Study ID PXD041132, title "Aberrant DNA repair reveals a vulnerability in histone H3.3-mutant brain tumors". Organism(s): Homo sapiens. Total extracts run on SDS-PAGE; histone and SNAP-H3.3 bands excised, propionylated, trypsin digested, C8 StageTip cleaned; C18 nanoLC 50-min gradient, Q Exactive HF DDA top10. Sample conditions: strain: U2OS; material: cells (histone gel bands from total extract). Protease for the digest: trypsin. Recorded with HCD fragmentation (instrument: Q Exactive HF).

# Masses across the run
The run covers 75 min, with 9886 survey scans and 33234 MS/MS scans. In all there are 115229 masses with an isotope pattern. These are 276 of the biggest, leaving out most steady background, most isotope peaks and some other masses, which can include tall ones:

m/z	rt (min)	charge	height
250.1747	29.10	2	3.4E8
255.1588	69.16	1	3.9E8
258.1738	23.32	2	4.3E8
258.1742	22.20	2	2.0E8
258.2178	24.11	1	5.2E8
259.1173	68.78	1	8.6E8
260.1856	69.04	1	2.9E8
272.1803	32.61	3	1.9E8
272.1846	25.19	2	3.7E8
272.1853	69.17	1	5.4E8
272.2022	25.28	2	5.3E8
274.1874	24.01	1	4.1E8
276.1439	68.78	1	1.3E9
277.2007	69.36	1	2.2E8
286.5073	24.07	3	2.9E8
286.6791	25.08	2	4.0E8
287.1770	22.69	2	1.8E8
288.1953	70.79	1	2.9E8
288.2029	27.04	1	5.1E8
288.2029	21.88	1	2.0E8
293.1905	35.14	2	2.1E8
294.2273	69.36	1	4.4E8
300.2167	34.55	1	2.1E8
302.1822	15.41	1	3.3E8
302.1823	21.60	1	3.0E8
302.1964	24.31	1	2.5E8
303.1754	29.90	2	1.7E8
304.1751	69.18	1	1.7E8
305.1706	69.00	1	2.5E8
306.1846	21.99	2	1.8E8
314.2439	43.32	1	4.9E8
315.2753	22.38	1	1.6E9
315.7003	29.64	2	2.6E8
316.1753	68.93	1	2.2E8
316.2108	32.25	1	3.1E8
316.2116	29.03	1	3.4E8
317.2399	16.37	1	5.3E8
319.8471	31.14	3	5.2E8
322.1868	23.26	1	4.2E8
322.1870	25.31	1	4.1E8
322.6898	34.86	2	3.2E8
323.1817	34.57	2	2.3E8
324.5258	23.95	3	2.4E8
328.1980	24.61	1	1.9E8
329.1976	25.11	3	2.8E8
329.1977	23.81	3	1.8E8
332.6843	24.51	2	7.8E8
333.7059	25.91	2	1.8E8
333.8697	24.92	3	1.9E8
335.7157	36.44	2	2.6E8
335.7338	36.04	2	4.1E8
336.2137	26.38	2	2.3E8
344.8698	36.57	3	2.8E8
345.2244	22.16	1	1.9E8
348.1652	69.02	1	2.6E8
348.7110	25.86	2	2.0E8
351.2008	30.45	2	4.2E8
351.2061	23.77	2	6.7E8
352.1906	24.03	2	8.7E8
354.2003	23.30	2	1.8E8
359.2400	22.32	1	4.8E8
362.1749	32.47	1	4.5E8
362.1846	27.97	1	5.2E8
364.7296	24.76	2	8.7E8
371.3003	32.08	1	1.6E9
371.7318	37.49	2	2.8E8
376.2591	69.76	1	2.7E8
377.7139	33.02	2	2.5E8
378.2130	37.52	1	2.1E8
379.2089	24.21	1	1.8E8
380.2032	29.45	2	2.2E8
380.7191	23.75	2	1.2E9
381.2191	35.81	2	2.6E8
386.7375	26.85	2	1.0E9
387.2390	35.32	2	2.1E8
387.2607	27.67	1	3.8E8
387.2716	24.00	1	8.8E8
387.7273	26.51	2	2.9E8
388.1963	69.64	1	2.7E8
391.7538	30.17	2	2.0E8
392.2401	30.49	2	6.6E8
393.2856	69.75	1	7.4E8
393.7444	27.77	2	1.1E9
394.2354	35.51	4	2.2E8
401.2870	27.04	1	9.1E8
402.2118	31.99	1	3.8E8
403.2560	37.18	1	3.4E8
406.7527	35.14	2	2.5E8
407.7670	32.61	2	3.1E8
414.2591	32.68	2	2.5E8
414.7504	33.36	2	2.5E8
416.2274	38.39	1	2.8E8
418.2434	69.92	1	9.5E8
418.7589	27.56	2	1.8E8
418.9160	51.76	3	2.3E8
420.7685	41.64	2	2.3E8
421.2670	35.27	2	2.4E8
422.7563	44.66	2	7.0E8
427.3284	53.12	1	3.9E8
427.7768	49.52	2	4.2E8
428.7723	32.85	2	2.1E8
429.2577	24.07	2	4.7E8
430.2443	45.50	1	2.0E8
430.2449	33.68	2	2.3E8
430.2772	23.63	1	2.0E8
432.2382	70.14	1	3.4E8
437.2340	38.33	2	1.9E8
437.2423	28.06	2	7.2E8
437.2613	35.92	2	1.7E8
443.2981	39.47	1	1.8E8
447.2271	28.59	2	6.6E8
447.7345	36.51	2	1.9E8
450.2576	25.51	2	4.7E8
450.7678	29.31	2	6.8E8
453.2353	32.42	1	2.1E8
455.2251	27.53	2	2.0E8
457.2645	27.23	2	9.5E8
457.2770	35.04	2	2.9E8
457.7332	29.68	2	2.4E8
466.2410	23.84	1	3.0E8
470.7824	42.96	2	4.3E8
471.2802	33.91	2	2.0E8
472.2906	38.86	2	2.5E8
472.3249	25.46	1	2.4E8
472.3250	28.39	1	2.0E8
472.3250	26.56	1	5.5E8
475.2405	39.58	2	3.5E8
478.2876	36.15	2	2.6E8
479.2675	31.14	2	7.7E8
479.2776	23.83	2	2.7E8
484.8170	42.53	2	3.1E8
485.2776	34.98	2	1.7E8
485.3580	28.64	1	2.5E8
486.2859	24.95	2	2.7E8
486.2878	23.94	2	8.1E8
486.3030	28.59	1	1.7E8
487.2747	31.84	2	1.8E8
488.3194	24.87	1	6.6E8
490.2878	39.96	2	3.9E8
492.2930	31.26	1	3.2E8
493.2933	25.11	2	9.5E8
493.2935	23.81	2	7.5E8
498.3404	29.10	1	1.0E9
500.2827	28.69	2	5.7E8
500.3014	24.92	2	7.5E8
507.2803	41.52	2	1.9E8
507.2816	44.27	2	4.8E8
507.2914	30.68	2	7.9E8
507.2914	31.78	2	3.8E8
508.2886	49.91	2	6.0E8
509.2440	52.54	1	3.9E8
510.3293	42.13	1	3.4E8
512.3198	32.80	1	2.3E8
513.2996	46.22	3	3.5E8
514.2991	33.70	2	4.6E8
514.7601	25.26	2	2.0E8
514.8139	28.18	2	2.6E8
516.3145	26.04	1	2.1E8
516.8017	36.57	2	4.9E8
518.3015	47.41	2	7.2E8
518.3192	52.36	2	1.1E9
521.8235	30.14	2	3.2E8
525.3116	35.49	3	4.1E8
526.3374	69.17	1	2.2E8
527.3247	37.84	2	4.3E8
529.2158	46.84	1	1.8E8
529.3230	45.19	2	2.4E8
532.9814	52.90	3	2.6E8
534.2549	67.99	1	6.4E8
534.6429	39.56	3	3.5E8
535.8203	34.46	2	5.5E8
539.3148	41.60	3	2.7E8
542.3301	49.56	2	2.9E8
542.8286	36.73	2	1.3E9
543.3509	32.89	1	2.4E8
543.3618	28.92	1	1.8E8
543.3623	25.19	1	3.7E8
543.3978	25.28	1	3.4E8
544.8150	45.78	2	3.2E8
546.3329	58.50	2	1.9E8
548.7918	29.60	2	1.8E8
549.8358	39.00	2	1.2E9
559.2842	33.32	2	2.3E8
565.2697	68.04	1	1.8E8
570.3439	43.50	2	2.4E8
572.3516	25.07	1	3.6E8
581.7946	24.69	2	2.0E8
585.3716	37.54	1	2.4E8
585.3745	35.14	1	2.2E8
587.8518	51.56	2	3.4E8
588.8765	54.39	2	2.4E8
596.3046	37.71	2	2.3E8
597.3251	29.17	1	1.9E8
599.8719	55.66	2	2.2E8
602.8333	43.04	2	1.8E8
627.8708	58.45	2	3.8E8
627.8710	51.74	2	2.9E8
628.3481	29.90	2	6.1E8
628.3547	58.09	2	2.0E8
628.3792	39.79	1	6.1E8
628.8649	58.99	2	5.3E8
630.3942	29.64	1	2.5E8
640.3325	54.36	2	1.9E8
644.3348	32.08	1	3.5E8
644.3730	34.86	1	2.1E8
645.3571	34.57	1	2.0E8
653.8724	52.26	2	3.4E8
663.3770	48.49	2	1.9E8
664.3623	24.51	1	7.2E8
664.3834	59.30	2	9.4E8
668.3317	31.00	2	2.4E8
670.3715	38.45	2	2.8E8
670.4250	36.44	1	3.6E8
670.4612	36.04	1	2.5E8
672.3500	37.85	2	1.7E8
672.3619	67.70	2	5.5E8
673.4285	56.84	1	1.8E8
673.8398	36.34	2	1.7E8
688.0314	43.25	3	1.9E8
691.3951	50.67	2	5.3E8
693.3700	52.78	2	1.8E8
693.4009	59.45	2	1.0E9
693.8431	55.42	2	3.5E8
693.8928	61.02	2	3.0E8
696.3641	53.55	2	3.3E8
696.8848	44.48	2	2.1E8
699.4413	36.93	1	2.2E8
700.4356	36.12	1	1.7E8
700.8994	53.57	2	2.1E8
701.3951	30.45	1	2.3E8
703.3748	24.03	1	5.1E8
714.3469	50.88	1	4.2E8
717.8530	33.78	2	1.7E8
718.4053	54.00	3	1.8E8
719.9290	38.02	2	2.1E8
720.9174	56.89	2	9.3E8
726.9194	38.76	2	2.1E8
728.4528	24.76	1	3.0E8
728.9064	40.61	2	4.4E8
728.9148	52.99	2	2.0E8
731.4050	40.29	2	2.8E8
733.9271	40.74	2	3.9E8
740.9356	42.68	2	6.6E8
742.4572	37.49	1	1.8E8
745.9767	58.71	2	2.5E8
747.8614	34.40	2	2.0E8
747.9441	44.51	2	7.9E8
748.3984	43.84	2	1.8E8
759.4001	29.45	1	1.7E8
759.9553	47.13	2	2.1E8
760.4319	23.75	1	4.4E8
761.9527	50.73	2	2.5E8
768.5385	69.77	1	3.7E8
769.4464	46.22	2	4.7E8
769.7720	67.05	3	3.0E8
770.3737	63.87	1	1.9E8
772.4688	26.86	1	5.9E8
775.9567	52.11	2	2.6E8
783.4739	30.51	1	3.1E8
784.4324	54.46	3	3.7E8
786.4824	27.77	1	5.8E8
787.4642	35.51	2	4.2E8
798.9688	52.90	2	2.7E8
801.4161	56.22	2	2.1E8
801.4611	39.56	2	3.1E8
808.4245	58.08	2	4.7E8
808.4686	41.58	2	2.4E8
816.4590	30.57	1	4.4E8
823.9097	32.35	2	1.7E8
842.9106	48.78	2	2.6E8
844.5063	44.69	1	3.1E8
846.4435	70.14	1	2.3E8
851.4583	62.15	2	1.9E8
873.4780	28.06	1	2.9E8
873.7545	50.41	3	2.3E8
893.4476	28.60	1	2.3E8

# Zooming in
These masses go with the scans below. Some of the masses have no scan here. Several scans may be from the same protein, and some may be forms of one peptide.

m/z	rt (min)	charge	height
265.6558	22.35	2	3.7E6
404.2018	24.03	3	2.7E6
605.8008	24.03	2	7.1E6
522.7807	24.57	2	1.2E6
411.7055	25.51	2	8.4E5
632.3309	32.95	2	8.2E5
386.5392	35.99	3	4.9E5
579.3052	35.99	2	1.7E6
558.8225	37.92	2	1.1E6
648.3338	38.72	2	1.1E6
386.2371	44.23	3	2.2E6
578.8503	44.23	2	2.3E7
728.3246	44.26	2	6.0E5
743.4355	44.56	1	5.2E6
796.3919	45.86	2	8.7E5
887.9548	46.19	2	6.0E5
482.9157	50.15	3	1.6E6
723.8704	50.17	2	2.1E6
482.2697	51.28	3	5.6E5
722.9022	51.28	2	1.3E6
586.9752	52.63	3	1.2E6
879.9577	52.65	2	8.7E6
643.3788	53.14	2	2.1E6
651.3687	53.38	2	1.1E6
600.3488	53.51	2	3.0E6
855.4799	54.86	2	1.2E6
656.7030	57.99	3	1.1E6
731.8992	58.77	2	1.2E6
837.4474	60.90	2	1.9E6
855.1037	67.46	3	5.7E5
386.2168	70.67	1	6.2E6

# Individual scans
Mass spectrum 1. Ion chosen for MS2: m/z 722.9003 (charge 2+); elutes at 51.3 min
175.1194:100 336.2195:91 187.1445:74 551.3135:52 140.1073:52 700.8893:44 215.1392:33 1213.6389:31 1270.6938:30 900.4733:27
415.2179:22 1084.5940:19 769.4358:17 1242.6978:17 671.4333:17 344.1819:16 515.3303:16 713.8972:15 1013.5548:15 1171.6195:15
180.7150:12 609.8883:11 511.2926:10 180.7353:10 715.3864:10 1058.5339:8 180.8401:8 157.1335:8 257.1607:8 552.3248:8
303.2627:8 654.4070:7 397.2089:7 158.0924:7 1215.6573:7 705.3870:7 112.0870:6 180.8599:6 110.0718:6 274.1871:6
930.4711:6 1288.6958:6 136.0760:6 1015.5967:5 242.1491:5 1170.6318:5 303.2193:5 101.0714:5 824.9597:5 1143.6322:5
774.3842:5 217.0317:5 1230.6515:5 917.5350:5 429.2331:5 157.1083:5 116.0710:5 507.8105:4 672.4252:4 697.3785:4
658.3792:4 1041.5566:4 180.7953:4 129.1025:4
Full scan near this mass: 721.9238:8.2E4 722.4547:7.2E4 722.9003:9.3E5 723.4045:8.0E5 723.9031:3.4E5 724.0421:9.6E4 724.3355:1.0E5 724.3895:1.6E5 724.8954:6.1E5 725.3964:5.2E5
Best hit: TIEALMDRGAIVR 99%
Assignments:
112.0870 imm(R-NH3)
157.1083 y1-H2O
158.0924 y1-NH3
175.1194 y1
187.1445 a2
215.1392 b2
242.1491 int(GAI)
257.1607 y2-NH3
274.1871 y2
336.2195 y6^2
344.1819 b3
397.2089 b4-H2O
415.2179 b4
515.3303 y5
551.3135 y10^2
654.4070 y6-NH3
671.4333 y6
713.8972 parent-H2O^2
769.4358 y7-NH3
900.4733 y8-NH3
930.4711 b8
1013.5548 y9-NH3
1058.5339 b10
1084.5940 y10-NH3
1171.6195 b11
1213.6389 y11-NH3
1230.6515 y11
1270.6938 b12

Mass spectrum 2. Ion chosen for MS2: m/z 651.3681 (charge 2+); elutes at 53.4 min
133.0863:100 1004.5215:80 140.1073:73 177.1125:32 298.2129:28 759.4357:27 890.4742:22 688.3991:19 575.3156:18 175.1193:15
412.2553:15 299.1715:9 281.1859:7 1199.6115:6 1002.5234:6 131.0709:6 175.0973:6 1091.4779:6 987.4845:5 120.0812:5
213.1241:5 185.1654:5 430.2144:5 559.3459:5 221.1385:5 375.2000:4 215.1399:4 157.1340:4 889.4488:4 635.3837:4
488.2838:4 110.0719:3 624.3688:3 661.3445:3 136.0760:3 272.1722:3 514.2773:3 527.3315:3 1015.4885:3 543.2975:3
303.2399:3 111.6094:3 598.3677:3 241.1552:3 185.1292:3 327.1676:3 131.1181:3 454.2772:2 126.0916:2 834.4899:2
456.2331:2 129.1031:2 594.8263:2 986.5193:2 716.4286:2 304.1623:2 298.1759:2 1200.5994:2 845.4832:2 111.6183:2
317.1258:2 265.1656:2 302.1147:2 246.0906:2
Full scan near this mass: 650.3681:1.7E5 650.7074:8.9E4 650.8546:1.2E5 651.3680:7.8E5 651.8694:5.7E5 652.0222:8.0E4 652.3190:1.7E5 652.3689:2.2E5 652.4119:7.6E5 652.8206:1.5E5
Best hit: LK(prop)NMALSIAER 90%
Assignments:
157.1340 int(AL-CO)
175.1193 y1
185.1292 int(AL)
246.0906 int(NM)
281.1859 b2-NH3
298.2129 b2
299.1715 int(K(prop)N)
304.1623 y2
317.1258 int(NMA)
375.2000 y3
412.2553 b3
430.2144 int(K(prop)NM)
488.2838 y4
543.2975 b4
575.3156 y5
594.8263 y10^2
688.3991 y6
759.4357 y7
890.4742 y8
986.5193 y9-H2O
1004.5215 y9

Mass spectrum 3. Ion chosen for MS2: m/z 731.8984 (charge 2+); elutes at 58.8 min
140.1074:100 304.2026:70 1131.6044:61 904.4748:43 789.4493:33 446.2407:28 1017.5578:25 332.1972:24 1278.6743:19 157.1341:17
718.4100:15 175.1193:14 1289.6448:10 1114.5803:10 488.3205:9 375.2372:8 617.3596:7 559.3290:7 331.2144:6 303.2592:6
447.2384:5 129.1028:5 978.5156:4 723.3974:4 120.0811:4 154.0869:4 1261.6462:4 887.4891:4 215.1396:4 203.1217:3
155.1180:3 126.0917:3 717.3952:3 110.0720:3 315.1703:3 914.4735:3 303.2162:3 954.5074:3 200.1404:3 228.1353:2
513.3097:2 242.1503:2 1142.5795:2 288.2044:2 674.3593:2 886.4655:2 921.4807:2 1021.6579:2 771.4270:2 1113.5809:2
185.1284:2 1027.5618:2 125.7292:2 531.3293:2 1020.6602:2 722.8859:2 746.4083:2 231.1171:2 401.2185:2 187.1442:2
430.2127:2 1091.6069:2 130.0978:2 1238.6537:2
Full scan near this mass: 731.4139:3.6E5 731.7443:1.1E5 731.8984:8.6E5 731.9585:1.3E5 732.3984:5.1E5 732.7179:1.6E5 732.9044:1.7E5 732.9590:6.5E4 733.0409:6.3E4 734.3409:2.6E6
Best hit: K(prop)FNLDATELSIR 90%
Assignments:
120.0811 imm(F)
157.1341 a1
175.1193 y1
200.1404 int(NL-CO)
228.1353 int(NL)
288.2044 y2
304.2026 a2
315.1703 b2-NH3
332.1972 b2
375.2372 y3
446.2407 b3
488.3205 y4
531.3293 a4
559.3290 b4
617.3596 y5
674.3593 b5
718.4100 y6
789.4493 y7
886.4655 y8-H2O
904.4748 y8
1017.5578 y9
1113.5809 y10-H2O
1114.5803 y10-NH3
1131.6044 y10
1261.6462 y11-NH3
1278.6743 y11

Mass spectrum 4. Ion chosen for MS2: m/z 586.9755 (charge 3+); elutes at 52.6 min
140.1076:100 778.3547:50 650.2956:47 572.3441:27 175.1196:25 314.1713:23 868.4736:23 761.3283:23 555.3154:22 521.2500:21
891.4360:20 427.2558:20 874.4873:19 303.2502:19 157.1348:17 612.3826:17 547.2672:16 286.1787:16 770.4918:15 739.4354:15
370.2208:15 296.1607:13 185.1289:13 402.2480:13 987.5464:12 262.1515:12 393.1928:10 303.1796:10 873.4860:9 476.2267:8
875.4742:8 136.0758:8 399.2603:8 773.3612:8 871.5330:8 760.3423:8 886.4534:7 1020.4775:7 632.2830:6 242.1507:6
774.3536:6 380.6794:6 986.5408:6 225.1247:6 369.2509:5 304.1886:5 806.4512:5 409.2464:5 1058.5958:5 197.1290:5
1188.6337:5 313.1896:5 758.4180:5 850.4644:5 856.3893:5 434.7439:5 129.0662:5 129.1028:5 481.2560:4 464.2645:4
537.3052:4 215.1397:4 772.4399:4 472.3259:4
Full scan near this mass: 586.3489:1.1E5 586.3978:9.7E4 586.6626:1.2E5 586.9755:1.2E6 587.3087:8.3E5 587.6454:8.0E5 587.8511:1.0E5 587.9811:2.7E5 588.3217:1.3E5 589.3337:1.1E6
Best hit: (prop)-KELQK(prop)ELQEQMSR 85%; else anything else 15%
Assignments:
157.1348 a1
175.1196 y1
185.1289 b1
242.1507 int(LQ)
262.1515 y2
286.1787 a2
296.1607 b2-H2O
313.1896 int(QK(prop))
314.1713 b2
370.2208 b5^2
380.6794 y6-H2O^2
393.1928 y3
399.2603 a3
409.2464 b3-H2O
427.2558 b3
434.7439 b6^2
521.2500 y4
537.3052 b4-H2O
555.3154 b4
632.2830 y5-H2O
650.2956 y5
739.4354 b5
760.3423 y6-H2O
761.3283 y6-NH3
778.3547 y6
850.4644 b6-H2O
868.4736 b6
891.4360 y7
1020.4775 y8

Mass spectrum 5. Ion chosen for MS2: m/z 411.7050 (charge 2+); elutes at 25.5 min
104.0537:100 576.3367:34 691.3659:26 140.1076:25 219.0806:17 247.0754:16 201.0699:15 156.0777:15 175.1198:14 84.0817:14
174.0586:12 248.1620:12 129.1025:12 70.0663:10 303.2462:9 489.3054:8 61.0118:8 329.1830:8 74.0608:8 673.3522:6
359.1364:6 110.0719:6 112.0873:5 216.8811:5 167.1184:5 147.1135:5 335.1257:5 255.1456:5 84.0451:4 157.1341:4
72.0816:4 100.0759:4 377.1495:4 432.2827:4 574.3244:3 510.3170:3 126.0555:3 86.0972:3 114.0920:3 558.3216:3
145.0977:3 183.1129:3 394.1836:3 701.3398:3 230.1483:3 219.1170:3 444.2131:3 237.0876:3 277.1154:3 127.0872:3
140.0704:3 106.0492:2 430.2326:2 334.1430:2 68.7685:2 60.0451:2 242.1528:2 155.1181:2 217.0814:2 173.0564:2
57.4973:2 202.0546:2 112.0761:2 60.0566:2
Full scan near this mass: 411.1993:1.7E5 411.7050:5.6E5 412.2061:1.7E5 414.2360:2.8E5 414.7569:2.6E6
Best hit: MDSGK(prop)TK 90%
Assignments:
60.0451 imm(S)
74.0608 imm(T)
84.0817 imm(K-NH3)
104.0537 imm(M)
129.1025 y1-H2O
147.1135 y1
219.0806 a2
230.1483 y2-H2O
242.1528 int(GK(prop))
247.0754 b2
248.1620 y2
329.1830 int(SGK(prop))
430.2326 int(SGK(prop)T)
432.2827 y3
444.2131 int(DSGK(prop))
489.3054 y4
558.3216 y5-H2O
576.3367 y5
673.3522 y6-H2O
691.3659 y6

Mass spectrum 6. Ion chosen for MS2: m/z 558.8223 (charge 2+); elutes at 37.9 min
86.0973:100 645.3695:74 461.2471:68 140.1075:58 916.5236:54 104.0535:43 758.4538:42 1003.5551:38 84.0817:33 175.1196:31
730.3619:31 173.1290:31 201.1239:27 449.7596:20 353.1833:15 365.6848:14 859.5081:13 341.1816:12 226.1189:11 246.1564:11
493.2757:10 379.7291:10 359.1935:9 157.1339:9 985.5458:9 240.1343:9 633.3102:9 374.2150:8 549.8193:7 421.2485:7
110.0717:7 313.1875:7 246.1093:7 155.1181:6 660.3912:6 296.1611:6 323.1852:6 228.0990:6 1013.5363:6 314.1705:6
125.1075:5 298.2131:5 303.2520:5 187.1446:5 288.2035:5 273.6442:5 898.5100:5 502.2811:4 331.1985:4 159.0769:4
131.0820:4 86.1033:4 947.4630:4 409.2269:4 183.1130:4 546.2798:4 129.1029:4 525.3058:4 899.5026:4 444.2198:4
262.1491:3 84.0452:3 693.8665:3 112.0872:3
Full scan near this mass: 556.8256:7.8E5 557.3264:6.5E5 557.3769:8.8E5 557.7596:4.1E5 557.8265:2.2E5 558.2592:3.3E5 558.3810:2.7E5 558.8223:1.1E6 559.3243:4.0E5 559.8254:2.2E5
Best hit: LSGTLK(prop)SQAR 90%
Assignments:
84.0452 imm(Q-NH3)
86.0973 imm(L/I)
112.0872 imm(R-NH3)
131.0820 int(GT-CO)
159.0769 int(GT)
173.1290 a2
175.1196 y1
183.1130 b2-H2O
201.1239 b2
228.0990 int(SGT-H2O)
240.1343 b3-H2O
246.1093 int(SGT)
246.1564 y2
298.2131 int(LK(prop))
323.1852 y5^2
331.1985 a4
341.1816 b4-H2O
359.1935 b4
374.2150 y3
379.7291 y6^2
421.2485 y7-H2O^2
444.2198 y4-NH3
449.7596 y8-H2O^2
461.2471 y4
493.2757 y9-H2O^2
502.2811 y9^2
549.8193 parent-H2O^2
645.3695 y5
758.4538 y6
859.5081 y7
898.5100 y8-H2O
899.5026 y8-NH3
916.5236 y8
985.5458 y9-H2O
1003.5551 y9

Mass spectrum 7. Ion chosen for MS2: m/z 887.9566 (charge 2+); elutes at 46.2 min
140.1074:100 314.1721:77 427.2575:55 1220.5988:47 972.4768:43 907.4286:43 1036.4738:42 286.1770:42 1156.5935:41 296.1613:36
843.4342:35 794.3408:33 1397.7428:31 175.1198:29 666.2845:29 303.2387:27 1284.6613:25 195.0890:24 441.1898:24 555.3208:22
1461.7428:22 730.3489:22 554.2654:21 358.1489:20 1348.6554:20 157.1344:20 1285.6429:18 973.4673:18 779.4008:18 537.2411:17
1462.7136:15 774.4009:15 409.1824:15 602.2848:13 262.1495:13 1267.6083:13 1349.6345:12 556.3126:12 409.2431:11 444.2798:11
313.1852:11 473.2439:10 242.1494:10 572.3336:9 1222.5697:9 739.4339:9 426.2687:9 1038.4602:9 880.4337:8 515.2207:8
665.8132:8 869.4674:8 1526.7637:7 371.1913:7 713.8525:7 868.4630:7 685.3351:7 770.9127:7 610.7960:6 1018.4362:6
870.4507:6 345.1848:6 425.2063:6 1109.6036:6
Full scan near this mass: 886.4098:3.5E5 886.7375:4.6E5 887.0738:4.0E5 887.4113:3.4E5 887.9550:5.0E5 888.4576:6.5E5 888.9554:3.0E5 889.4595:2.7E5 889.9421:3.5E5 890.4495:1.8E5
Against scan 4, the neutral mass is about 15.99 Da heavier. The peaks in common include scan 4's b2, b3, b4, b5, b6, y1 and y2. Shifted by that mass: that scan's y3 to 409.1824, y4 to 537.2411, y5 to 666.2845, y6 to 794.3408, y7 to 907.4286.
Best hit: K(prop)ELQK(prop)ELQEQM(ox)SR 65%; else (prop)-KELQK(prop)ELQEQM(ox)SR 20%
Assignments, assuming the first:
157.1344 a1
175.1198 y1
242.1494 int(LQ)
262.1495 y2
286.1770 a2
296.1613 b2-H2O
313.1852 int(QK(prop))
314.1721 b2
345.1848 y3-CH4SO
371.1913 int(ELQ)
409.1824 y3
409.2431 b3-H2O
426.2687 int(LQK(prop))
427.2575 b3
473.2439 y4-CH4SO
537.2411 y4
555.3208 b4
602.2848 y9-NH3^2
610.7960 y9^2
665.8132 y10-H2O^2
666.2845 y5
730.3489 y6-CH4SO
739.4339 b5
794.3408 y6
843.4342 y7-CH4SO
868.4630 b6
907.4286 y7
972.4768 y8-CH4SO
1036.4738 y8
1109.6036 b8
1156.5935 y9-CH4SO
1220.5988 y9
1348.6554 y10
1397.7428 y11-CH4SO
1461.7428 y11

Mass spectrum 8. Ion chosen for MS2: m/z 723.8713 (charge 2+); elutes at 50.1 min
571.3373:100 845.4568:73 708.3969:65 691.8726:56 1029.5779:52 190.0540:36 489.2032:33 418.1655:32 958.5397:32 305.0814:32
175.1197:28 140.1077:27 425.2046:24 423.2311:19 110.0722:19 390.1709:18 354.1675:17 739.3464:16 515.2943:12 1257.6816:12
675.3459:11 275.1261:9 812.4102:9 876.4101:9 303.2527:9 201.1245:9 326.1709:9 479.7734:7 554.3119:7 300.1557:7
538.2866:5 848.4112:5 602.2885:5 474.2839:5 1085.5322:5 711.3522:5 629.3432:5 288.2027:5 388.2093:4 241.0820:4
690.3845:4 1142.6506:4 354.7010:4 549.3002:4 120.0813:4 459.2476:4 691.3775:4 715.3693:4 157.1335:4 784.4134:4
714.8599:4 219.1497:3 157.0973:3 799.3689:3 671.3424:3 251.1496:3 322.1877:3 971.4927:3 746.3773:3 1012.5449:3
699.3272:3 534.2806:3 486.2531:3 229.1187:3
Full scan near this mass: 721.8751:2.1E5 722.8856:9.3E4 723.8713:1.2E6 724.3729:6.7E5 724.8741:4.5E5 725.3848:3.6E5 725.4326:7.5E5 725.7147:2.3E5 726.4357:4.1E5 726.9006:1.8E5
Best hit: (ac)-M(ox)DIAIHHPWIR 99%
Assignments:
110.0722 imm(H)
175.1197 y1
190.0540 b1
201.1245 int(DI-CO)
229.1187 int(DI)
241.0820 b2-CH4SO
251.1496 int(IH)
275.1261 int(HH)
288.2027 y2
300.1557 int(DIA)
305.0814 b2
322.1877 int(AIH)
354.1675 b3-CH4SO
354.7010 y5^2
388.2093 int(IHH)
390.1709 a3
418.1655 b3
423.2311 y6^2
425.2046 b4-CH4SO
459.2476 int(AIHH)
474.2839 y3
479.7734 y7^2
489.2032 b4
515.2943 y8^2
534.2806 int(HPWI)
538.2866 b5-CH4SO
554.3119 y4-NH3
571.3373 y4
602.2885 b5
629.3432 y10^2
675.3459 b6-CH4SO
691.8726 parent-CH4SO^2
708.3969 y5
711.3522 a6
714.8599 parent-H2O^2
739.3464 b6
812.4102 b7-CH4SO
845.4568 y6
848.4112 a7
876.4101 b7
958.5397 y7
1012.5449 y8-NH3
1029.5779 y8
1257.6816 y10

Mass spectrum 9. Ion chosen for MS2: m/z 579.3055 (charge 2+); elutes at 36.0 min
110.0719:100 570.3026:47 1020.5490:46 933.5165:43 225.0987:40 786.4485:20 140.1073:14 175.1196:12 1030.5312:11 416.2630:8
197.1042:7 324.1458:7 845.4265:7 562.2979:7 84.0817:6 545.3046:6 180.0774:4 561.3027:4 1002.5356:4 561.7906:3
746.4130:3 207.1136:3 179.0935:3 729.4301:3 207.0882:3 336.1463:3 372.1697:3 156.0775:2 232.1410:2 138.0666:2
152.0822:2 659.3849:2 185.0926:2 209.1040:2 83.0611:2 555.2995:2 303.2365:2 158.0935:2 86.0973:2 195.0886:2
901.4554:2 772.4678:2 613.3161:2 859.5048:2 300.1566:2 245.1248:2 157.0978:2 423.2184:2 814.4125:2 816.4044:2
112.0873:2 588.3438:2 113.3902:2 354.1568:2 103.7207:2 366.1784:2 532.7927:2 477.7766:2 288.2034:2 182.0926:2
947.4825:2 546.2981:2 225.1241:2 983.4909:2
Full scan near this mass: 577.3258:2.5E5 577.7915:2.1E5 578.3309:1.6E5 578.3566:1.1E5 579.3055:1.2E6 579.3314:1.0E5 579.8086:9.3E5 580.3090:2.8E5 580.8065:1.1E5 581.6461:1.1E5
Best hit: HSFGK(prop)EGK(prop)R 90%
Assignments:
110.0719 imm(H)
112.0873 imm(R-NH3)
158.0935 y1-NH3
175.1196 y1
197.1042 a2
207.0882 b2-H2O
225.0987 b2
354.1568 b3-H2O
372.1697 b3
416.2630 y3
545.3046 y4
570.3026 parent-H2O^2
613.3161 b5
729.4301 y5
786.4485 y6
933.5165 y7
983.4909 b8
1002.5356 y8-H2O
1020.5490 y8

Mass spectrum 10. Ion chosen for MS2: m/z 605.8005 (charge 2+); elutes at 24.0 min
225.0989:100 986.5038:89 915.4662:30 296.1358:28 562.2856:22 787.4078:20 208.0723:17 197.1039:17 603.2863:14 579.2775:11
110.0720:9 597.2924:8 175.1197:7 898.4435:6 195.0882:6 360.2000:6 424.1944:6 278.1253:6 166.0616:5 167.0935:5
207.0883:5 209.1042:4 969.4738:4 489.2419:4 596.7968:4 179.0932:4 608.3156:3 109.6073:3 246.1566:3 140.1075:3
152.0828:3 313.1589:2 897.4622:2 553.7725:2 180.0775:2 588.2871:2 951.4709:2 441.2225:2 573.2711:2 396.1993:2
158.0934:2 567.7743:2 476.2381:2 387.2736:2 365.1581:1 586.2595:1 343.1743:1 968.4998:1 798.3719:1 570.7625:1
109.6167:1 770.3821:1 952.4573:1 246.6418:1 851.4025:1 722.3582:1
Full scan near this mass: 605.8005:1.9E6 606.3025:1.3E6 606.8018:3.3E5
Best hit: SHAQK(prop)NENAR 90%
Assignments:
110.0720 imm(H)
158.0934 y1-NH3
175.1197 y1
197.1039 a2
207.0883 b2-H2O
209.1042 int(HA)
225.0989 b2
246.1566 y2
278.1253 b3-H2O
296.1358 b3
343.1743 y3-NH3
360.2000 y3
396.1993 a4
424.1944 b4
489.2419 y4
553.7725 y9-NH3^2
562.2856 y9^2
586.2595 y5-NH3
596.7968 parent-H2O^2
597.2924 parent-NH3^2
603.2863 y5
608.3156 b5
722.3582 b6
770.3821 y6-NH3
787.4078 y6
851.4025 b7
897.4622 y7-H2O
898.4435 y7-NH3
915.4662 y7
968.4998 y8-H2O
969.4738 y8-NH3
986.5038 y8

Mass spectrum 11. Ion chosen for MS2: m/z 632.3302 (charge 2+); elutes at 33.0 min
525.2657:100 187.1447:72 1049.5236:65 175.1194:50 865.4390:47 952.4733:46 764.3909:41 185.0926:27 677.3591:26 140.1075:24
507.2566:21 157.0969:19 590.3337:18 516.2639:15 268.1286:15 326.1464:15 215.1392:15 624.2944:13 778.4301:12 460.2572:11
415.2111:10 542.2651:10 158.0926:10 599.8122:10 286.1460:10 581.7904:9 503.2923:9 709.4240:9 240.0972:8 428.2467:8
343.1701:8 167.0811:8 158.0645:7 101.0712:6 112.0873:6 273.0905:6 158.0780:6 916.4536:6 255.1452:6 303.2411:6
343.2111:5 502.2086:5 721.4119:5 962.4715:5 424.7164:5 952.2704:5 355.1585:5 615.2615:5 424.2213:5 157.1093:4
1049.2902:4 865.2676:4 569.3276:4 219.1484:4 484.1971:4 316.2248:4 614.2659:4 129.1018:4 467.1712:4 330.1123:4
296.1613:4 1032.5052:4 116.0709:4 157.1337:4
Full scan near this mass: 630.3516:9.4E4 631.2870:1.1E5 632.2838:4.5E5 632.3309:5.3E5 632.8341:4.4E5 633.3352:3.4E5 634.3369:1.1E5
Best hit: TLPSTSSSGSK(prop)R 85%; else anything else 15%
Assignments:
112.0873 imm(R-NH3)
157.0969 int(PS-CO)
157.1093 y1-H2O
158.0926 y1-NH3
167.0811 int(PS-H2O)
175.1194 y1
185.0926 int(PS)
187.1447 a2
215.1392 b2
424.2213 y8-H2O^2
503.2923 y4
516.2639 y10-H2O^2
525.2657 y10^2
677.3591 y6
764.3909 y7
865.4390 y8
952.4733 y9
1032.5052 y10-NH3
1049.5236 y10

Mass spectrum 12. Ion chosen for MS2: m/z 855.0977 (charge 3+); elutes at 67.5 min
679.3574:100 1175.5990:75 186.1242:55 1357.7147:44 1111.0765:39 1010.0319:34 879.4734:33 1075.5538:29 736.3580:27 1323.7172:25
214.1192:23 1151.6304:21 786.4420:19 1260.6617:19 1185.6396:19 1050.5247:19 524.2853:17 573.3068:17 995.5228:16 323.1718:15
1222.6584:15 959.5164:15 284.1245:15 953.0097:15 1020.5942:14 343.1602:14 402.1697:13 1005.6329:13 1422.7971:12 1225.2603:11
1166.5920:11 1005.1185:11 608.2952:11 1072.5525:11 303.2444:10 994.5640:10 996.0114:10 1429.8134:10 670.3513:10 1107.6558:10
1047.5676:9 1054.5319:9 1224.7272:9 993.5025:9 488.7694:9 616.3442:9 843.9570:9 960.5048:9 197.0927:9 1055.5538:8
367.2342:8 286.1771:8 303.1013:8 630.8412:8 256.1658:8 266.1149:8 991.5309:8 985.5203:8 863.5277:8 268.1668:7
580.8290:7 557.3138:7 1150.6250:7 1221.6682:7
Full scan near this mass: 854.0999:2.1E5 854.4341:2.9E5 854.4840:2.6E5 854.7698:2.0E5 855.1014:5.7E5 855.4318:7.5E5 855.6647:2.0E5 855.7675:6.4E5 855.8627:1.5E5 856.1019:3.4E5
Best hit: NVEAMNFADIERTITELGEK(prop)AR 35%; else anything else 65%
Assignments:
186.1242 a2
197.0927 b2-NH3
214.1192 b2
343.1602 b3
616.3442 y5
786.4420 y13^2
843.9570 y14^2
879.4734 y15^2
953.0097 y16^2
959.5164 y8
1010.0319 y17^2
1075.5538 y18^2
1111.0765 y19^2
1166.5920 y20-H2O^2
1175.5990 y20^2

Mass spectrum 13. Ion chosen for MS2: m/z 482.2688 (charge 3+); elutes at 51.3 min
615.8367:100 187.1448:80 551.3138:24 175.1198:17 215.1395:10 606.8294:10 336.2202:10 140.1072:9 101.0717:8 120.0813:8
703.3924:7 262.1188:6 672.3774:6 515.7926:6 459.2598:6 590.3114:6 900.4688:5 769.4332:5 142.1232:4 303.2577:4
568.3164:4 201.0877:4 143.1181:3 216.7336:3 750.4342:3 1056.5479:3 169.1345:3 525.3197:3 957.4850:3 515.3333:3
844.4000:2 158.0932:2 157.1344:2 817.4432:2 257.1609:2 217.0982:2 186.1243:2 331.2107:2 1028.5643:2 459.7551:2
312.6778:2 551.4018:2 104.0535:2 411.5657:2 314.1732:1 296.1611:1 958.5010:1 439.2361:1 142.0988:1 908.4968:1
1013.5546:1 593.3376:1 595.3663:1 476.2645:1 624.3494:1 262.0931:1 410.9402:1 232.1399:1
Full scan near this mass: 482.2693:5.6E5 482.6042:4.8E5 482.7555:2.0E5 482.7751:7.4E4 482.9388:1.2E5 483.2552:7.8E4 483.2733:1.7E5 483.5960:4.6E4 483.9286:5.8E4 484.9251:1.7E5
Same neutral mass as scan 1, at another charge and at about the same time. Recurring here: scan 1's b2, y1, y5, y6^2 and y10^2.
Best hit: TIEALMDRGAIVR 99%
Assignments:
104.0535 imm(M)
158.0932 y1-NH3
175.1198 y1
187.1448 a2
201.0877 int(EA)
215.1395 b2
257.1609 y2-NH3
296.1611 int(IEA-H2O)
314.1732 int(IEA)
336.2202 y6^2
459.2598 y8^2
476.2645 parent-H2O^3
515.3333 y5
515.7926 y9^2
551.3138 y10^2
606.8294 y11-H2O^2
615.8367 y11^2
672.3774 y12^2
769.4332 y7-NH3
900.4688 y8-NH3
1013.5546 y9-NH3

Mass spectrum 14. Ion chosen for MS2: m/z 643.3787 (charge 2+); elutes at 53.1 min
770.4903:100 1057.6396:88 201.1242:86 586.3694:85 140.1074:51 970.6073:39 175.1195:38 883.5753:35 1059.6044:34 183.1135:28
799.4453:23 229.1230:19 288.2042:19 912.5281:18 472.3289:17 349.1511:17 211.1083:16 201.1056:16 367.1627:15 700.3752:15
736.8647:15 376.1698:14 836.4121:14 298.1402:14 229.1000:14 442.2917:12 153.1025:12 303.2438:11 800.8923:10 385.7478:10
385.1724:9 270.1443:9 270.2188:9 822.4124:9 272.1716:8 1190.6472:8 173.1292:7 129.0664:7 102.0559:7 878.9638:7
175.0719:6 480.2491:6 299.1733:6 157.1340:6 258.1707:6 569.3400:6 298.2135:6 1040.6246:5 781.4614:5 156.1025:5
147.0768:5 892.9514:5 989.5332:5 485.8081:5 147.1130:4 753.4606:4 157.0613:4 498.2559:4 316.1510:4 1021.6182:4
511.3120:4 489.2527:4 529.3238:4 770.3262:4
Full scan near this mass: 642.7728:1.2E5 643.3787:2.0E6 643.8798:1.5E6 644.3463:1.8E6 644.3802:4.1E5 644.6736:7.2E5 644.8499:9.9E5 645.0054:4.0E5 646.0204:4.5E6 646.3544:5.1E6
Best hit: EVSSLK(prop)NK(prop)LR 90%
Assignments:
102.0559 a1
147.0768 int(SS-CO)
157.0613 int(SS-H2O)
175.0719 int(SS)
175.1195 y1
201.1242 a2
211.1083 b2-H2O
270.2188 int(LK(prop)-CO)
288.2042 y2
298.1402 b3-H2O
298.2135 int(LK(prop))
299.1733 int(K(prop)N)
316.1510 b3
385.1724 b4-H2O
385.7478 y5^2
442.2917 y6^2
472.3289 y3
485.8081 y7^2
498.2559 b5-H2O
529.3238 y8^2
569.3400 y4-NH3
586.3694 y4
753.4606 y5-NH3
770.4903 y5
883.5753 y6
970.6073 y7
1057.6396 y8

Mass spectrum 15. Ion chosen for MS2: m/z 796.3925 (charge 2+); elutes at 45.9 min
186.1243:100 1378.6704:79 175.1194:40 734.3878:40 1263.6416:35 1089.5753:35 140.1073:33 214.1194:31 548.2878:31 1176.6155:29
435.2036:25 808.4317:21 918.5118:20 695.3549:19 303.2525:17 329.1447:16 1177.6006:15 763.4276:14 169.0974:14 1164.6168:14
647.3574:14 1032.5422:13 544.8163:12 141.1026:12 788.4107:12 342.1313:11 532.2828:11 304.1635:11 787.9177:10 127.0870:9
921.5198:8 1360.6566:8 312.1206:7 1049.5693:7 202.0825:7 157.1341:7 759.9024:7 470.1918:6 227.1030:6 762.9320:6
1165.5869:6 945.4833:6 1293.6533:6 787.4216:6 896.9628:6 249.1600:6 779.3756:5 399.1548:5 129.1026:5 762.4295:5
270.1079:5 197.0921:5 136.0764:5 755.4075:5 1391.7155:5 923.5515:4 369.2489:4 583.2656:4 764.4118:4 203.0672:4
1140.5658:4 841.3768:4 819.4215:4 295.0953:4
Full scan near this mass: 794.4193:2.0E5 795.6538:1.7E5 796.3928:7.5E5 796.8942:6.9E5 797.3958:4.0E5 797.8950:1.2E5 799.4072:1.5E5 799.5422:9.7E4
Best hit: NVDSSGNK(prop)SVLMER 90%
Assignments:
175.1194 y1
186.1243 a2
197.0921 b2-NH3
203.0672 int(DS)
214.1194 b2
304.1635 y2
312.1206 b3-NH3
329.1447 b3
399.1548 b4-NH3
435.2036 y3
548.2878 y4
647.3574 y5
734.3878 y6
841.3768 b8-NH3
918.5118 y7
1089.5753 y9
1140.5658 b11-NH3
1176.6155 y10
1263.6416 y11
1360.6566 y12-H2O
1378.6704 y12

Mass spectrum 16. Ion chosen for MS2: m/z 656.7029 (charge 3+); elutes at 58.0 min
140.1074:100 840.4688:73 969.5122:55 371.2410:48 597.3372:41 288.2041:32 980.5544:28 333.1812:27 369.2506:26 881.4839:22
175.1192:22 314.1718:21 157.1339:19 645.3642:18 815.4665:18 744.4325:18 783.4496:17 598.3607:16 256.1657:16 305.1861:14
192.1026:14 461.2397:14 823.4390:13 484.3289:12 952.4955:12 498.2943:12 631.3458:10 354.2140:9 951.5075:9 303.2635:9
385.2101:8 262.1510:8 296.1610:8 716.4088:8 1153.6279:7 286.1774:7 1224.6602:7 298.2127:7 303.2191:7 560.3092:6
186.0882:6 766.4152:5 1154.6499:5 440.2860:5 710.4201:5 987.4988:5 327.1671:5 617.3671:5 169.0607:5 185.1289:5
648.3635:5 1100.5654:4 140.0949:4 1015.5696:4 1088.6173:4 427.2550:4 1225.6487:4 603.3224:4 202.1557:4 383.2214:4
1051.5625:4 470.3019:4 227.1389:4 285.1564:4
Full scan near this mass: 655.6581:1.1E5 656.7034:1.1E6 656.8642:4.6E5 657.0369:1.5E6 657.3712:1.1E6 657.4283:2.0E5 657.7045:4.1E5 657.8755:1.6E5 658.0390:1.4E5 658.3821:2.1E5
Best hit: ALK(prop)EFVAK(prop)EGQGNLPVR 90%
Assignments:
157.1339 a2
175.1192 y1
185.1289 b2
186.0882 int(GQ)
256.1657 int(AK(prop))
285.1564 int(GNL)
286.1774 int(K(prop)E-CO)
296.1610 int(K(prop)E-H2O)
298.2127 int(LK(prop))
314.1718 int(K(prop)E)
354.2140 y3-NH3
369.2506 b3
371.2410 y3
385.2101 int(AK(prop)E)
427.2550 int(LK(prop)E)
461.2397 int(K(prop)EF)
470.3019 a4
484.3289 y4
498.2943 b4
560.3092 int(K(prop)EFV)
598.3607 y5
617.3671 a5
645.3642 b5
648.3635 b11-H2O^2
744.4325 b6
766.4152 y7-NH3
783.4496 y7
815.4665 b7
823.4390 y8-NH3
840.4688 y8
951.5075 y9-H2O
952.4955 y9-NH3
969.5122 y9
1153.6279 y10
1224.6602 y11

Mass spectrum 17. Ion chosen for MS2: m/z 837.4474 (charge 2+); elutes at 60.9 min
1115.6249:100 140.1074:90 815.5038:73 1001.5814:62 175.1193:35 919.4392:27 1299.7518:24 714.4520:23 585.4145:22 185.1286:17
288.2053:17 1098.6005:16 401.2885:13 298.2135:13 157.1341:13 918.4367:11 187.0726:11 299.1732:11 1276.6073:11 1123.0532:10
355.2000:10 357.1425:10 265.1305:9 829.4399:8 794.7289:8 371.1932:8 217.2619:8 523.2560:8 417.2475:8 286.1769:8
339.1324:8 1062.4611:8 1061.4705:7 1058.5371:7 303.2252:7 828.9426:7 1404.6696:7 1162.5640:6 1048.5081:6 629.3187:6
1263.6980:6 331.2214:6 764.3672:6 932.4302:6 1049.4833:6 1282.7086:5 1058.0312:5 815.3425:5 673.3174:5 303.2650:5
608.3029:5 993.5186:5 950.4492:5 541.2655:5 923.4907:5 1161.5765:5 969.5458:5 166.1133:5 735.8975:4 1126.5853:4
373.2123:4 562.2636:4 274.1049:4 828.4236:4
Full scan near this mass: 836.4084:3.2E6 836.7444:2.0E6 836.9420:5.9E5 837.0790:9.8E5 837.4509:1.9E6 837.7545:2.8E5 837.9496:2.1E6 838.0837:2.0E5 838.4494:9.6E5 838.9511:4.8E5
Best hit: ADSTK(prop)NWTEK(prop)ILR 90%
Assignments:
175.1193 y1
187.0726 b2
274.1049 b3
286.1769 int(TK(prop))
288.2053 y2
298.2135 int(K(prop)I)
299.1732 int(K(prop)N)
355.2000 int(STK(prop)-H2O)
357.1425 b4-H2O
373.2123 int(STK(prop))
401.2885 y3
541.2655 b5-H2O
585.4145 y4
673.3174 b6
714.4520 y5
735.8975 y11-NH3^2
815.5038 y6
828.9426 parent-NH3^2
829.4399 parent-NH3^2 iso1
1001.5814 y7
1098.6005 y8-NH3
1115.6249 y8
1282.7086 y9-NH3
1299.7518 y9

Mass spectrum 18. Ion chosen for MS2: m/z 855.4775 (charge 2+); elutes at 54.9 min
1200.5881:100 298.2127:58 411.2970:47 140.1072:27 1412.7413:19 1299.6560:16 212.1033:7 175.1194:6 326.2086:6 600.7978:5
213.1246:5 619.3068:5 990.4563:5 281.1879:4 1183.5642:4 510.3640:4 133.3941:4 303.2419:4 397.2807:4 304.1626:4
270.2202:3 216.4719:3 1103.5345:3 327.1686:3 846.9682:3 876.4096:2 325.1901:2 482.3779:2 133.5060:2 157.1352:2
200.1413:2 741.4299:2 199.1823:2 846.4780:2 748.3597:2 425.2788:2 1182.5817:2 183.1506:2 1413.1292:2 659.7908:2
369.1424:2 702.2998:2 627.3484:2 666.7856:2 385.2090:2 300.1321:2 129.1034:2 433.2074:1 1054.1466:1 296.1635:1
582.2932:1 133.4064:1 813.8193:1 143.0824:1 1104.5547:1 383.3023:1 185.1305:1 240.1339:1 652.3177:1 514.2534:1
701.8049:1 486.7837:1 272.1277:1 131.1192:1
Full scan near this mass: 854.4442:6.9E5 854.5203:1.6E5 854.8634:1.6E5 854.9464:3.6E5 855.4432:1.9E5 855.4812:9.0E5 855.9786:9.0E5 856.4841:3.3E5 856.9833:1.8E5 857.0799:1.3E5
Best hit: LK(prop)LVPLNQESVEER 90%
Assignments:
175.1194 y1
270.2202 a2
281.1879 b2-NH3
298.2127 b2
304.1626 y2
325.1901 int(PLN)
383.3023 a3
397.2807 int(K(prop)LV)
411.2970 b3
433.2074 y3
510.3640 b4
582.2932 int(PLNQE)
600.7978 y10^2
619.3068 y5
846.4780 parent-H2O^2
846.9682 parent-NH3^2
876.4096 y7
990.4563 y8
1103.5345 y9
1182.5817 y10-H2O
1183.5642 y10-NH3
1200.5881 y10
1299.6560 y11
1412.7413 y12

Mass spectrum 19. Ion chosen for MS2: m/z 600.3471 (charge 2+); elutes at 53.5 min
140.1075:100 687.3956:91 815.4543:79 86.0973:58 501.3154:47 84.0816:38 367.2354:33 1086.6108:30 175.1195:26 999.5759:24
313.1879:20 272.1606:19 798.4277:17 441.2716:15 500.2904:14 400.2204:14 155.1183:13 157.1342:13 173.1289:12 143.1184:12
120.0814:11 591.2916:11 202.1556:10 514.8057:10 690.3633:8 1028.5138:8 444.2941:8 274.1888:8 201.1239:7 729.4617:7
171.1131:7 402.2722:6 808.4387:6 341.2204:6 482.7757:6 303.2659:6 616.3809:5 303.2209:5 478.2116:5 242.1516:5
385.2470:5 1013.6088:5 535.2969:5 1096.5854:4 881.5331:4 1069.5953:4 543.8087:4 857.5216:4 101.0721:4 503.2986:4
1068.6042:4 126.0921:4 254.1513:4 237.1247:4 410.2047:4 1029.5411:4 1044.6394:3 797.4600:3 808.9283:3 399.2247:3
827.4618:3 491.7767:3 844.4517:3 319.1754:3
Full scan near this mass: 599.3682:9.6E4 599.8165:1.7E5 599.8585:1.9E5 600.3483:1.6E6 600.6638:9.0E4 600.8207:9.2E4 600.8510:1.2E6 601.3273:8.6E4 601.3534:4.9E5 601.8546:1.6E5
Best hit: ISK(prop)QWGGLVR 90%
Assignments:
86.0973 imm(L/I)
101.0721 imm(Q)
143.1184 int(GL-CO)
171.1131 int(GL)
173.1289 a2
175.1195 y1
201.1239 b2
254.1513 int(SK(prop)-H2O)
272.1606 int(SK(prop))
274.1888 y2
313.1879 int(K(prop)Q)
367.2354 b3-H2O
385.2470 b3
400.2204 int(SK(prop)Q)
444.2941 y4
491.7767 y8-NH3^2
500.2904 y8^2
501.3154 y5
535.2969 y9-NH3^2
543.8087 y9^2
687.3956 y6
798.4277 y7-NH3
815.4543 y7
999.5759 y8
1068.6042 y9-H2O
1086.6108 y9

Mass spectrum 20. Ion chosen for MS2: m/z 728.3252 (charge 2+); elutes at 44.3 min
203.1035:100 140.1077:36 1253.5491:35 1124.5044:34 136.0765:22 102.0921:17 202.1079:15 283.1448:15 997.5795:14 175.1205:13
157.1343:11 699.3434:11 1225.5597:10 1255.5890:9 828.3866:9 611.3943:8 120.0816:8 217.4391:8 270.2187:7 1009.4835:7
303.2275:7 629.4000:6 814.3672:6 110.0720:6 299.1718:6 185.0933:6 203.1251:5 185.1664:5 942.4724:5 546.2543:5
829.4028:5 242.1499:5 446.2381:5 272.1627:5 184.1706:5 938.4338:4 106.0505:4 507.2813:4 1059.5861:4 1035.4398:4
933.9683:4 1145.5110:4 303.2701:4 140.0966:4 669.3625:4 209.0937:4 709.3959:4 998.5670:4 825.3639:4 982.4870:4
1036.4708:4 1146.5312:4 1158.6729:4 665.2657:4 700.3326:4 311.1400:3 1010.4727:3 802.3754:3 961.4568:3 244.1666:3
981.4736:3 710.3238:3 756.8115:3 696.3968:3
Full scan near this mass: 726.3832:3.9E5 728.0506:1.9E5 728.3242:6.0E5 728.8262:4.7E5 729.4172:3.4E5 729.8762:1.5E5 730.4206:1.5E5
Best hit: YFDQRDLADEPS 99%
Assignments:
106.0505 y1
120.0816 imm(F)
136.0765 imm(Y)
185.0933 y2-H2O
203.1035 y2
283.1448 a2
311.1400 b2
710.3238 b5
825.3639 b6
938.4338 b7
1009.4835 b8
1124.5044 b9
1145.5110 y10
1225.5597 a10
1253.5491 b10

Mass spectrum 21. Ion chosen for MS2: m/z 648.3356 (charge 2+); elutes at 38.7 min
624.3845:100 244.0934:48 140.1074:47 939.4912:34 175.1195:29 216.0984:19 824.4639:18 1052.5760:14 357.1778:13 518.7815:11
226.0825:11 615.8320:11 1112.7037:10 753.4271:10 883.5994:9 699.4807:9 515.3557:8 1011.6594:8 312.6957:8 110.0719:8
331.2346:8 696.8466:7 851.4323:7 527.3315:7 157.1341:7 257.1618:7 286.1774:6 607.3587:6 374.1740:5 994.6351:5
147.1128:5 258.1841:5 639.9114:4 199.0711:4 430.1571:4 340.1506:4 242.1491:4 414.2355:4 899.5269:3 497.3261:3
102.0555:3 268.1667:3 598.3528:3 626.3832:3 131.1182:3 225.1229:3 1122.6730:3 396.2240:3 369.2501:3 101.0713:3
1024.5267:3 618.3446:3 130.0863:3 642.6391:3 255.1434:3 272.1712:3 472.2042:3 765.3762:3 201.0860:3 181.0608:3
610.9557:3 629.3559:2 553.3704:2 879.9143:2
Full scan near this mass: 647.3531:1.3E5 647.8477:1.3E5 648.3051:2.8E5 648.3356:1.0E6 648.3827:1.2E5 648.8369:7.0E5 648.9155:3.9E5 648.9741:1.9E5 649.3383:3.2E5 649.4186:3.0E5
Best hit: NEIDAEPPAK(prop)R 90%
Assignments:
102.0555 imm(E)
175.1195 y1
201.0860 int(AE)
216.0984 a2
226.0825 b2-H2O
244.0934 b2
312.6957 y5^2
340.1506 b3-NH3
357.1778 b3
472.2042 b4
527.3315 y4
607.3587 y5-NH3
624.3845 y5
753.4271 y6
824.4639 y7
939.4912 y8
1052.5760 y9

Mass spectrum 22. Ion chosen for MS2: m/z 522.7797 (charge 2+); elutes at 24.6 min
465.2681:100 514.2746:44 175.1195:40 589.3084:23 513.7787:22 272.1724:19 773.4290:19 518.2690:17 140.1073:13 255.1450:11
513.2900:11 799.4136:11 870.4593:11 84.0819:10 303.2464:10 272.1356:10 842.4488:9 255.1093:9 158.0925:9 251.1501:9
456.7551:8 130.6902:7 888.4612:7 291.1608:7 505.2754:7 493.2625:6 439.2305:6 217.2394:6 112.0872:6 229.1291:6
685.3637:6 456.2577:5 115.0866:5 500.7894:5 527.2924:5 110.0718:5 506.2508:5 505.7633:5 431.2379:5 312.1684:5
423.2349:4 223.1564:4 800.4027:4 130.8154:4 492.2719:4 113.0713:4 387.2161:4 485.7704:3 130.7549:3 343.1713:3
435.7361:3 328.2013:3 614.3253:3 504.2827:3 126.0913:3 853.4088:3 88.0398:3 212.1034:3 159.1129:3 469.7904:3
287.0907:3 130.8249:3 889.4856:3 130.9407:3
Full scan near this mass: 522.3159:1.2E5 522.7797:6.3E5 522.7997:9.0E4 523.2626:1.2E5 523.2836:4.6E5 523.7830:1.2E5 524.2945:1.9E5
Best hit: DRK(prop)ASANAR 90%
Assignments:
88.0398 a1
112.0872 imm(R-NH3)
158.0925 y1-NH3
175.1195 y1
229.1291 y2-NH3
255.1093 b2-NH3
255.1450 b4-H2O^2
272.1356 b2
343.1713 y3-NH3
387.2161 y7^2
431.2379 y4
439.2305 b3-NH3
456.2577 b3
456.7551 y8-NH3^2
465.2681 y8^2
513.7787 parent-H2O^2
514.2746 parent-NH3^2
518.2690 y5
527.2924 b4
589.3084 y6
614.3253 b5
685.3637 b6
773.4290 y7
799.4136 b7
853.4088 b8-NH3

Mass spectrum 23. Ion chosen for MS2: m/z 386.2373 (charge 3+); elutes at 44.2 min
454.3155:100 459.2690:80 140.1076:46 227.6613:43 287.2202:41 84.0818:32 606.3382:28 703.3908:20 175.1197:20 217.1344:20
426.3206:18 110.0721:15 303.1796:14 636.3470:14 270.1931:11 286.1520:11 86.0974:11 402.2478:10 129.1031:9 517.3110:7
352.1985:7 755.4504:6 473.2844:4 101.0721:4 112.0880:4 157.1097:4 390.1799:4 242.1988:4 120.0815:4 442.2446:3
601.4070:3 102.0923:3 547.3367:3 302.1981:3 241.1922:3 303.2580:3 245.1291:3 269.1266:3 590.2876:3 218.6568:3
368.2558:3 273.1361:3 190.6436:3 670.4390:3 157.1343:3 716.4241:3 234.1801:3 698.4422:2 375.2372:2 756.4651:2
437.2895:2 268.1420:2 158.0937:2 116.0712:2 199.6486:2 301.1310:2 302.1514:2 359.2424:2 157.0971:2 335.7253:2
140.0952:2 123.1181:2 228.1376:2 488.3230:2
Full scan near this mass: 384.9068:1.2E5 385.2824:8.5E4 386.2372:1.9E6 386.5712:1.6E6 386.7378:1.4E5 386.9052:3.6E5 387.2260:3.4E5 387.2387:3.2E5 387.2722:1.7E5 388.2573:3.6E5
Best hit: RLK(prop)PFGVQR 90%
Assignments:
86.0974 imm(L/I)
101.0721 imm(Q)
112.0880 imm(R-NH3)
120.0815 imm(F)
129.1031 int(GV-CO)
157.0971 int(GV)
157.1097 y1-H2O
158.0937 y1-NH3
175.1197 y1
217.1344 int(PF-CO)
218.6568 b3-H2O^2
227.6613 b3^2
242.1988 a2
245.1291 int(PF)
270.1931 b2
286.1520 y2-NH3
302.1514 int(PFG)
303.1796 y2
352.1985 y6^2
402.2478 y3
426.3206 a3
437.2895 b3-NH3
442.2446 y4-NH3
454.3155 b3
459.2690 y4
606.3382 y5
670.4390 a5
698.4422 b5
703.3908 y6

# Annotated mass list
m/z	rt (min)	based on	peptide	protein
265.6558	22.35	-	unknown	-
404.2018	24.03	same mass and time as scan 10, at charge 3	SHAQK(prop)NENAR	MYH9
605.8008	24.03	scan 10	SHAQK(prop)NENAR	MYH9
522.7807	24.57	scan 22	DRK(prop)ASANAR	SMARCC1
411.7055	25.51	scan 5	MDSGK(prop)TK	BRIX1
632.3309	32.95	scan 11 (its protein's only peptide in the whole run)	TLPSTSSSGSK(prop)R	NFIC (rests on one peptide)
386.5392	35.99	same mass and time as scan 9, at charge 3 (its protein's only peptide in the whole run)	HSFGK(prop)EGK(prop)R	PRIM2 (rests on one peptide)
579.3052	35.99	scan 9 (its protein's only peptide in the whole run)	HSFGK(prop)EGK(prop)R	PRIM2 (rests on one peptide)
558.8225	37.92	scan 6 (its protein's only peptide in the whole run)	LSGTLK(prop)SQAR	SUPV3L1 (rests on one peptide)
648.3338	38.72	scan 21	NEIDAEPPAK(prop)R	BRIX1
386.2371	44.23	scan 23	RLK(prop)PFGVQR	GRHPR
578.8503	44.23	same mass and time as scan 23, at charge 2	RLK(prop)PFGVQR	GRHPR
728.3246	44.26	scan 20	YFDQRDLADEPS	GEMIN2
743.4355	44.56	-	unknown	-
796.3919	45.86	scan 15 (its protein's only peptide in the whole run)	NVDSSGNK(prop)SVLMER	SAFB (rests on one peptide)
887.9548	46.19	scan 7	K(prop)ELQK(prop)ELQEQM(ox)SR (site uncertain)	BZW1
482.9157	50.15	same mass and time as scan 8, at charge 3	(ac)-M(ox)DIAIHHPWIR	CRYAB
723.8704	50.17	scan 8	(ac)-M(ox)DIAIHHPWIR	CRYAB
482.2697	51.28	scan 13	TIEALMDRGAIVR	MRPS6
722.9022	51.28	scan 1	TIEALMDRGAIVR	MRPS6
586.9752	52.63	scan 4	(prop)-KELQK(prop)ELQEQMSR	BZW1
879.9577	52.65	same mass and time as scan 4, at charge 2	(prop)-KELQK(prop)ELQEQMSR	BZW1
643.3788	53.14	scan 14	EVSSLK(prop)NK(prop)LR	MYH9
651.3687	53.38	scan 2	LK(prop)NMALSIAER	NUP93
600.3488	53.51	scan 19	ISK(prop)QWGGLVR	PLSCR3
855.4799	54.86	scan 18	LK(prop)LVPLNQESVEER	NUP93
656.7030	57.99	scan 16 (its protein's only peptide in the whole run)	ALK(prop)EFVAK(prop)EGQGNLPVR	NAE1 (rests on one peptide)
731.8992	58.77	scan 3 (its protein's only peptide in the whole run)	K(prop)FNLDATELSIR	STX6 (rests on one peptide)
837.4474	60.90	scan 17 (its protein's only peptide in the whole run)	ADSTK(prop)NWTEK(prop)ILR	SH3GLB2 (rests on one peptide)
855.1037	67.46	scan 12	NVEAMNFADIERTITELGEK(prop)AR (only a guess)	DLST, if the peptide is right
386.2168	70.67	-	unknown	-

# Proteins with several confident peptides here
- Scans 2 and 18: 2 peptides of Nuclear pore complex protein Nup93 (NUP93, Q8N1F7). These scans cover residues 663-673 and 717-730 of its 819 residues.
- Scans 5 and 21: 2 peptides of Ribosome biogenesis protein BRX1 homolog (BRIX1, Q8TDN6). These scans cover residues 22-32 and 347-353 of its 353 residues.
- Scans 10 and 14: 2 peptides of Myosin-9 (MYH9, P35579). These scans cover residues 1771-1780 and 1913-1922 of its 1960 residues.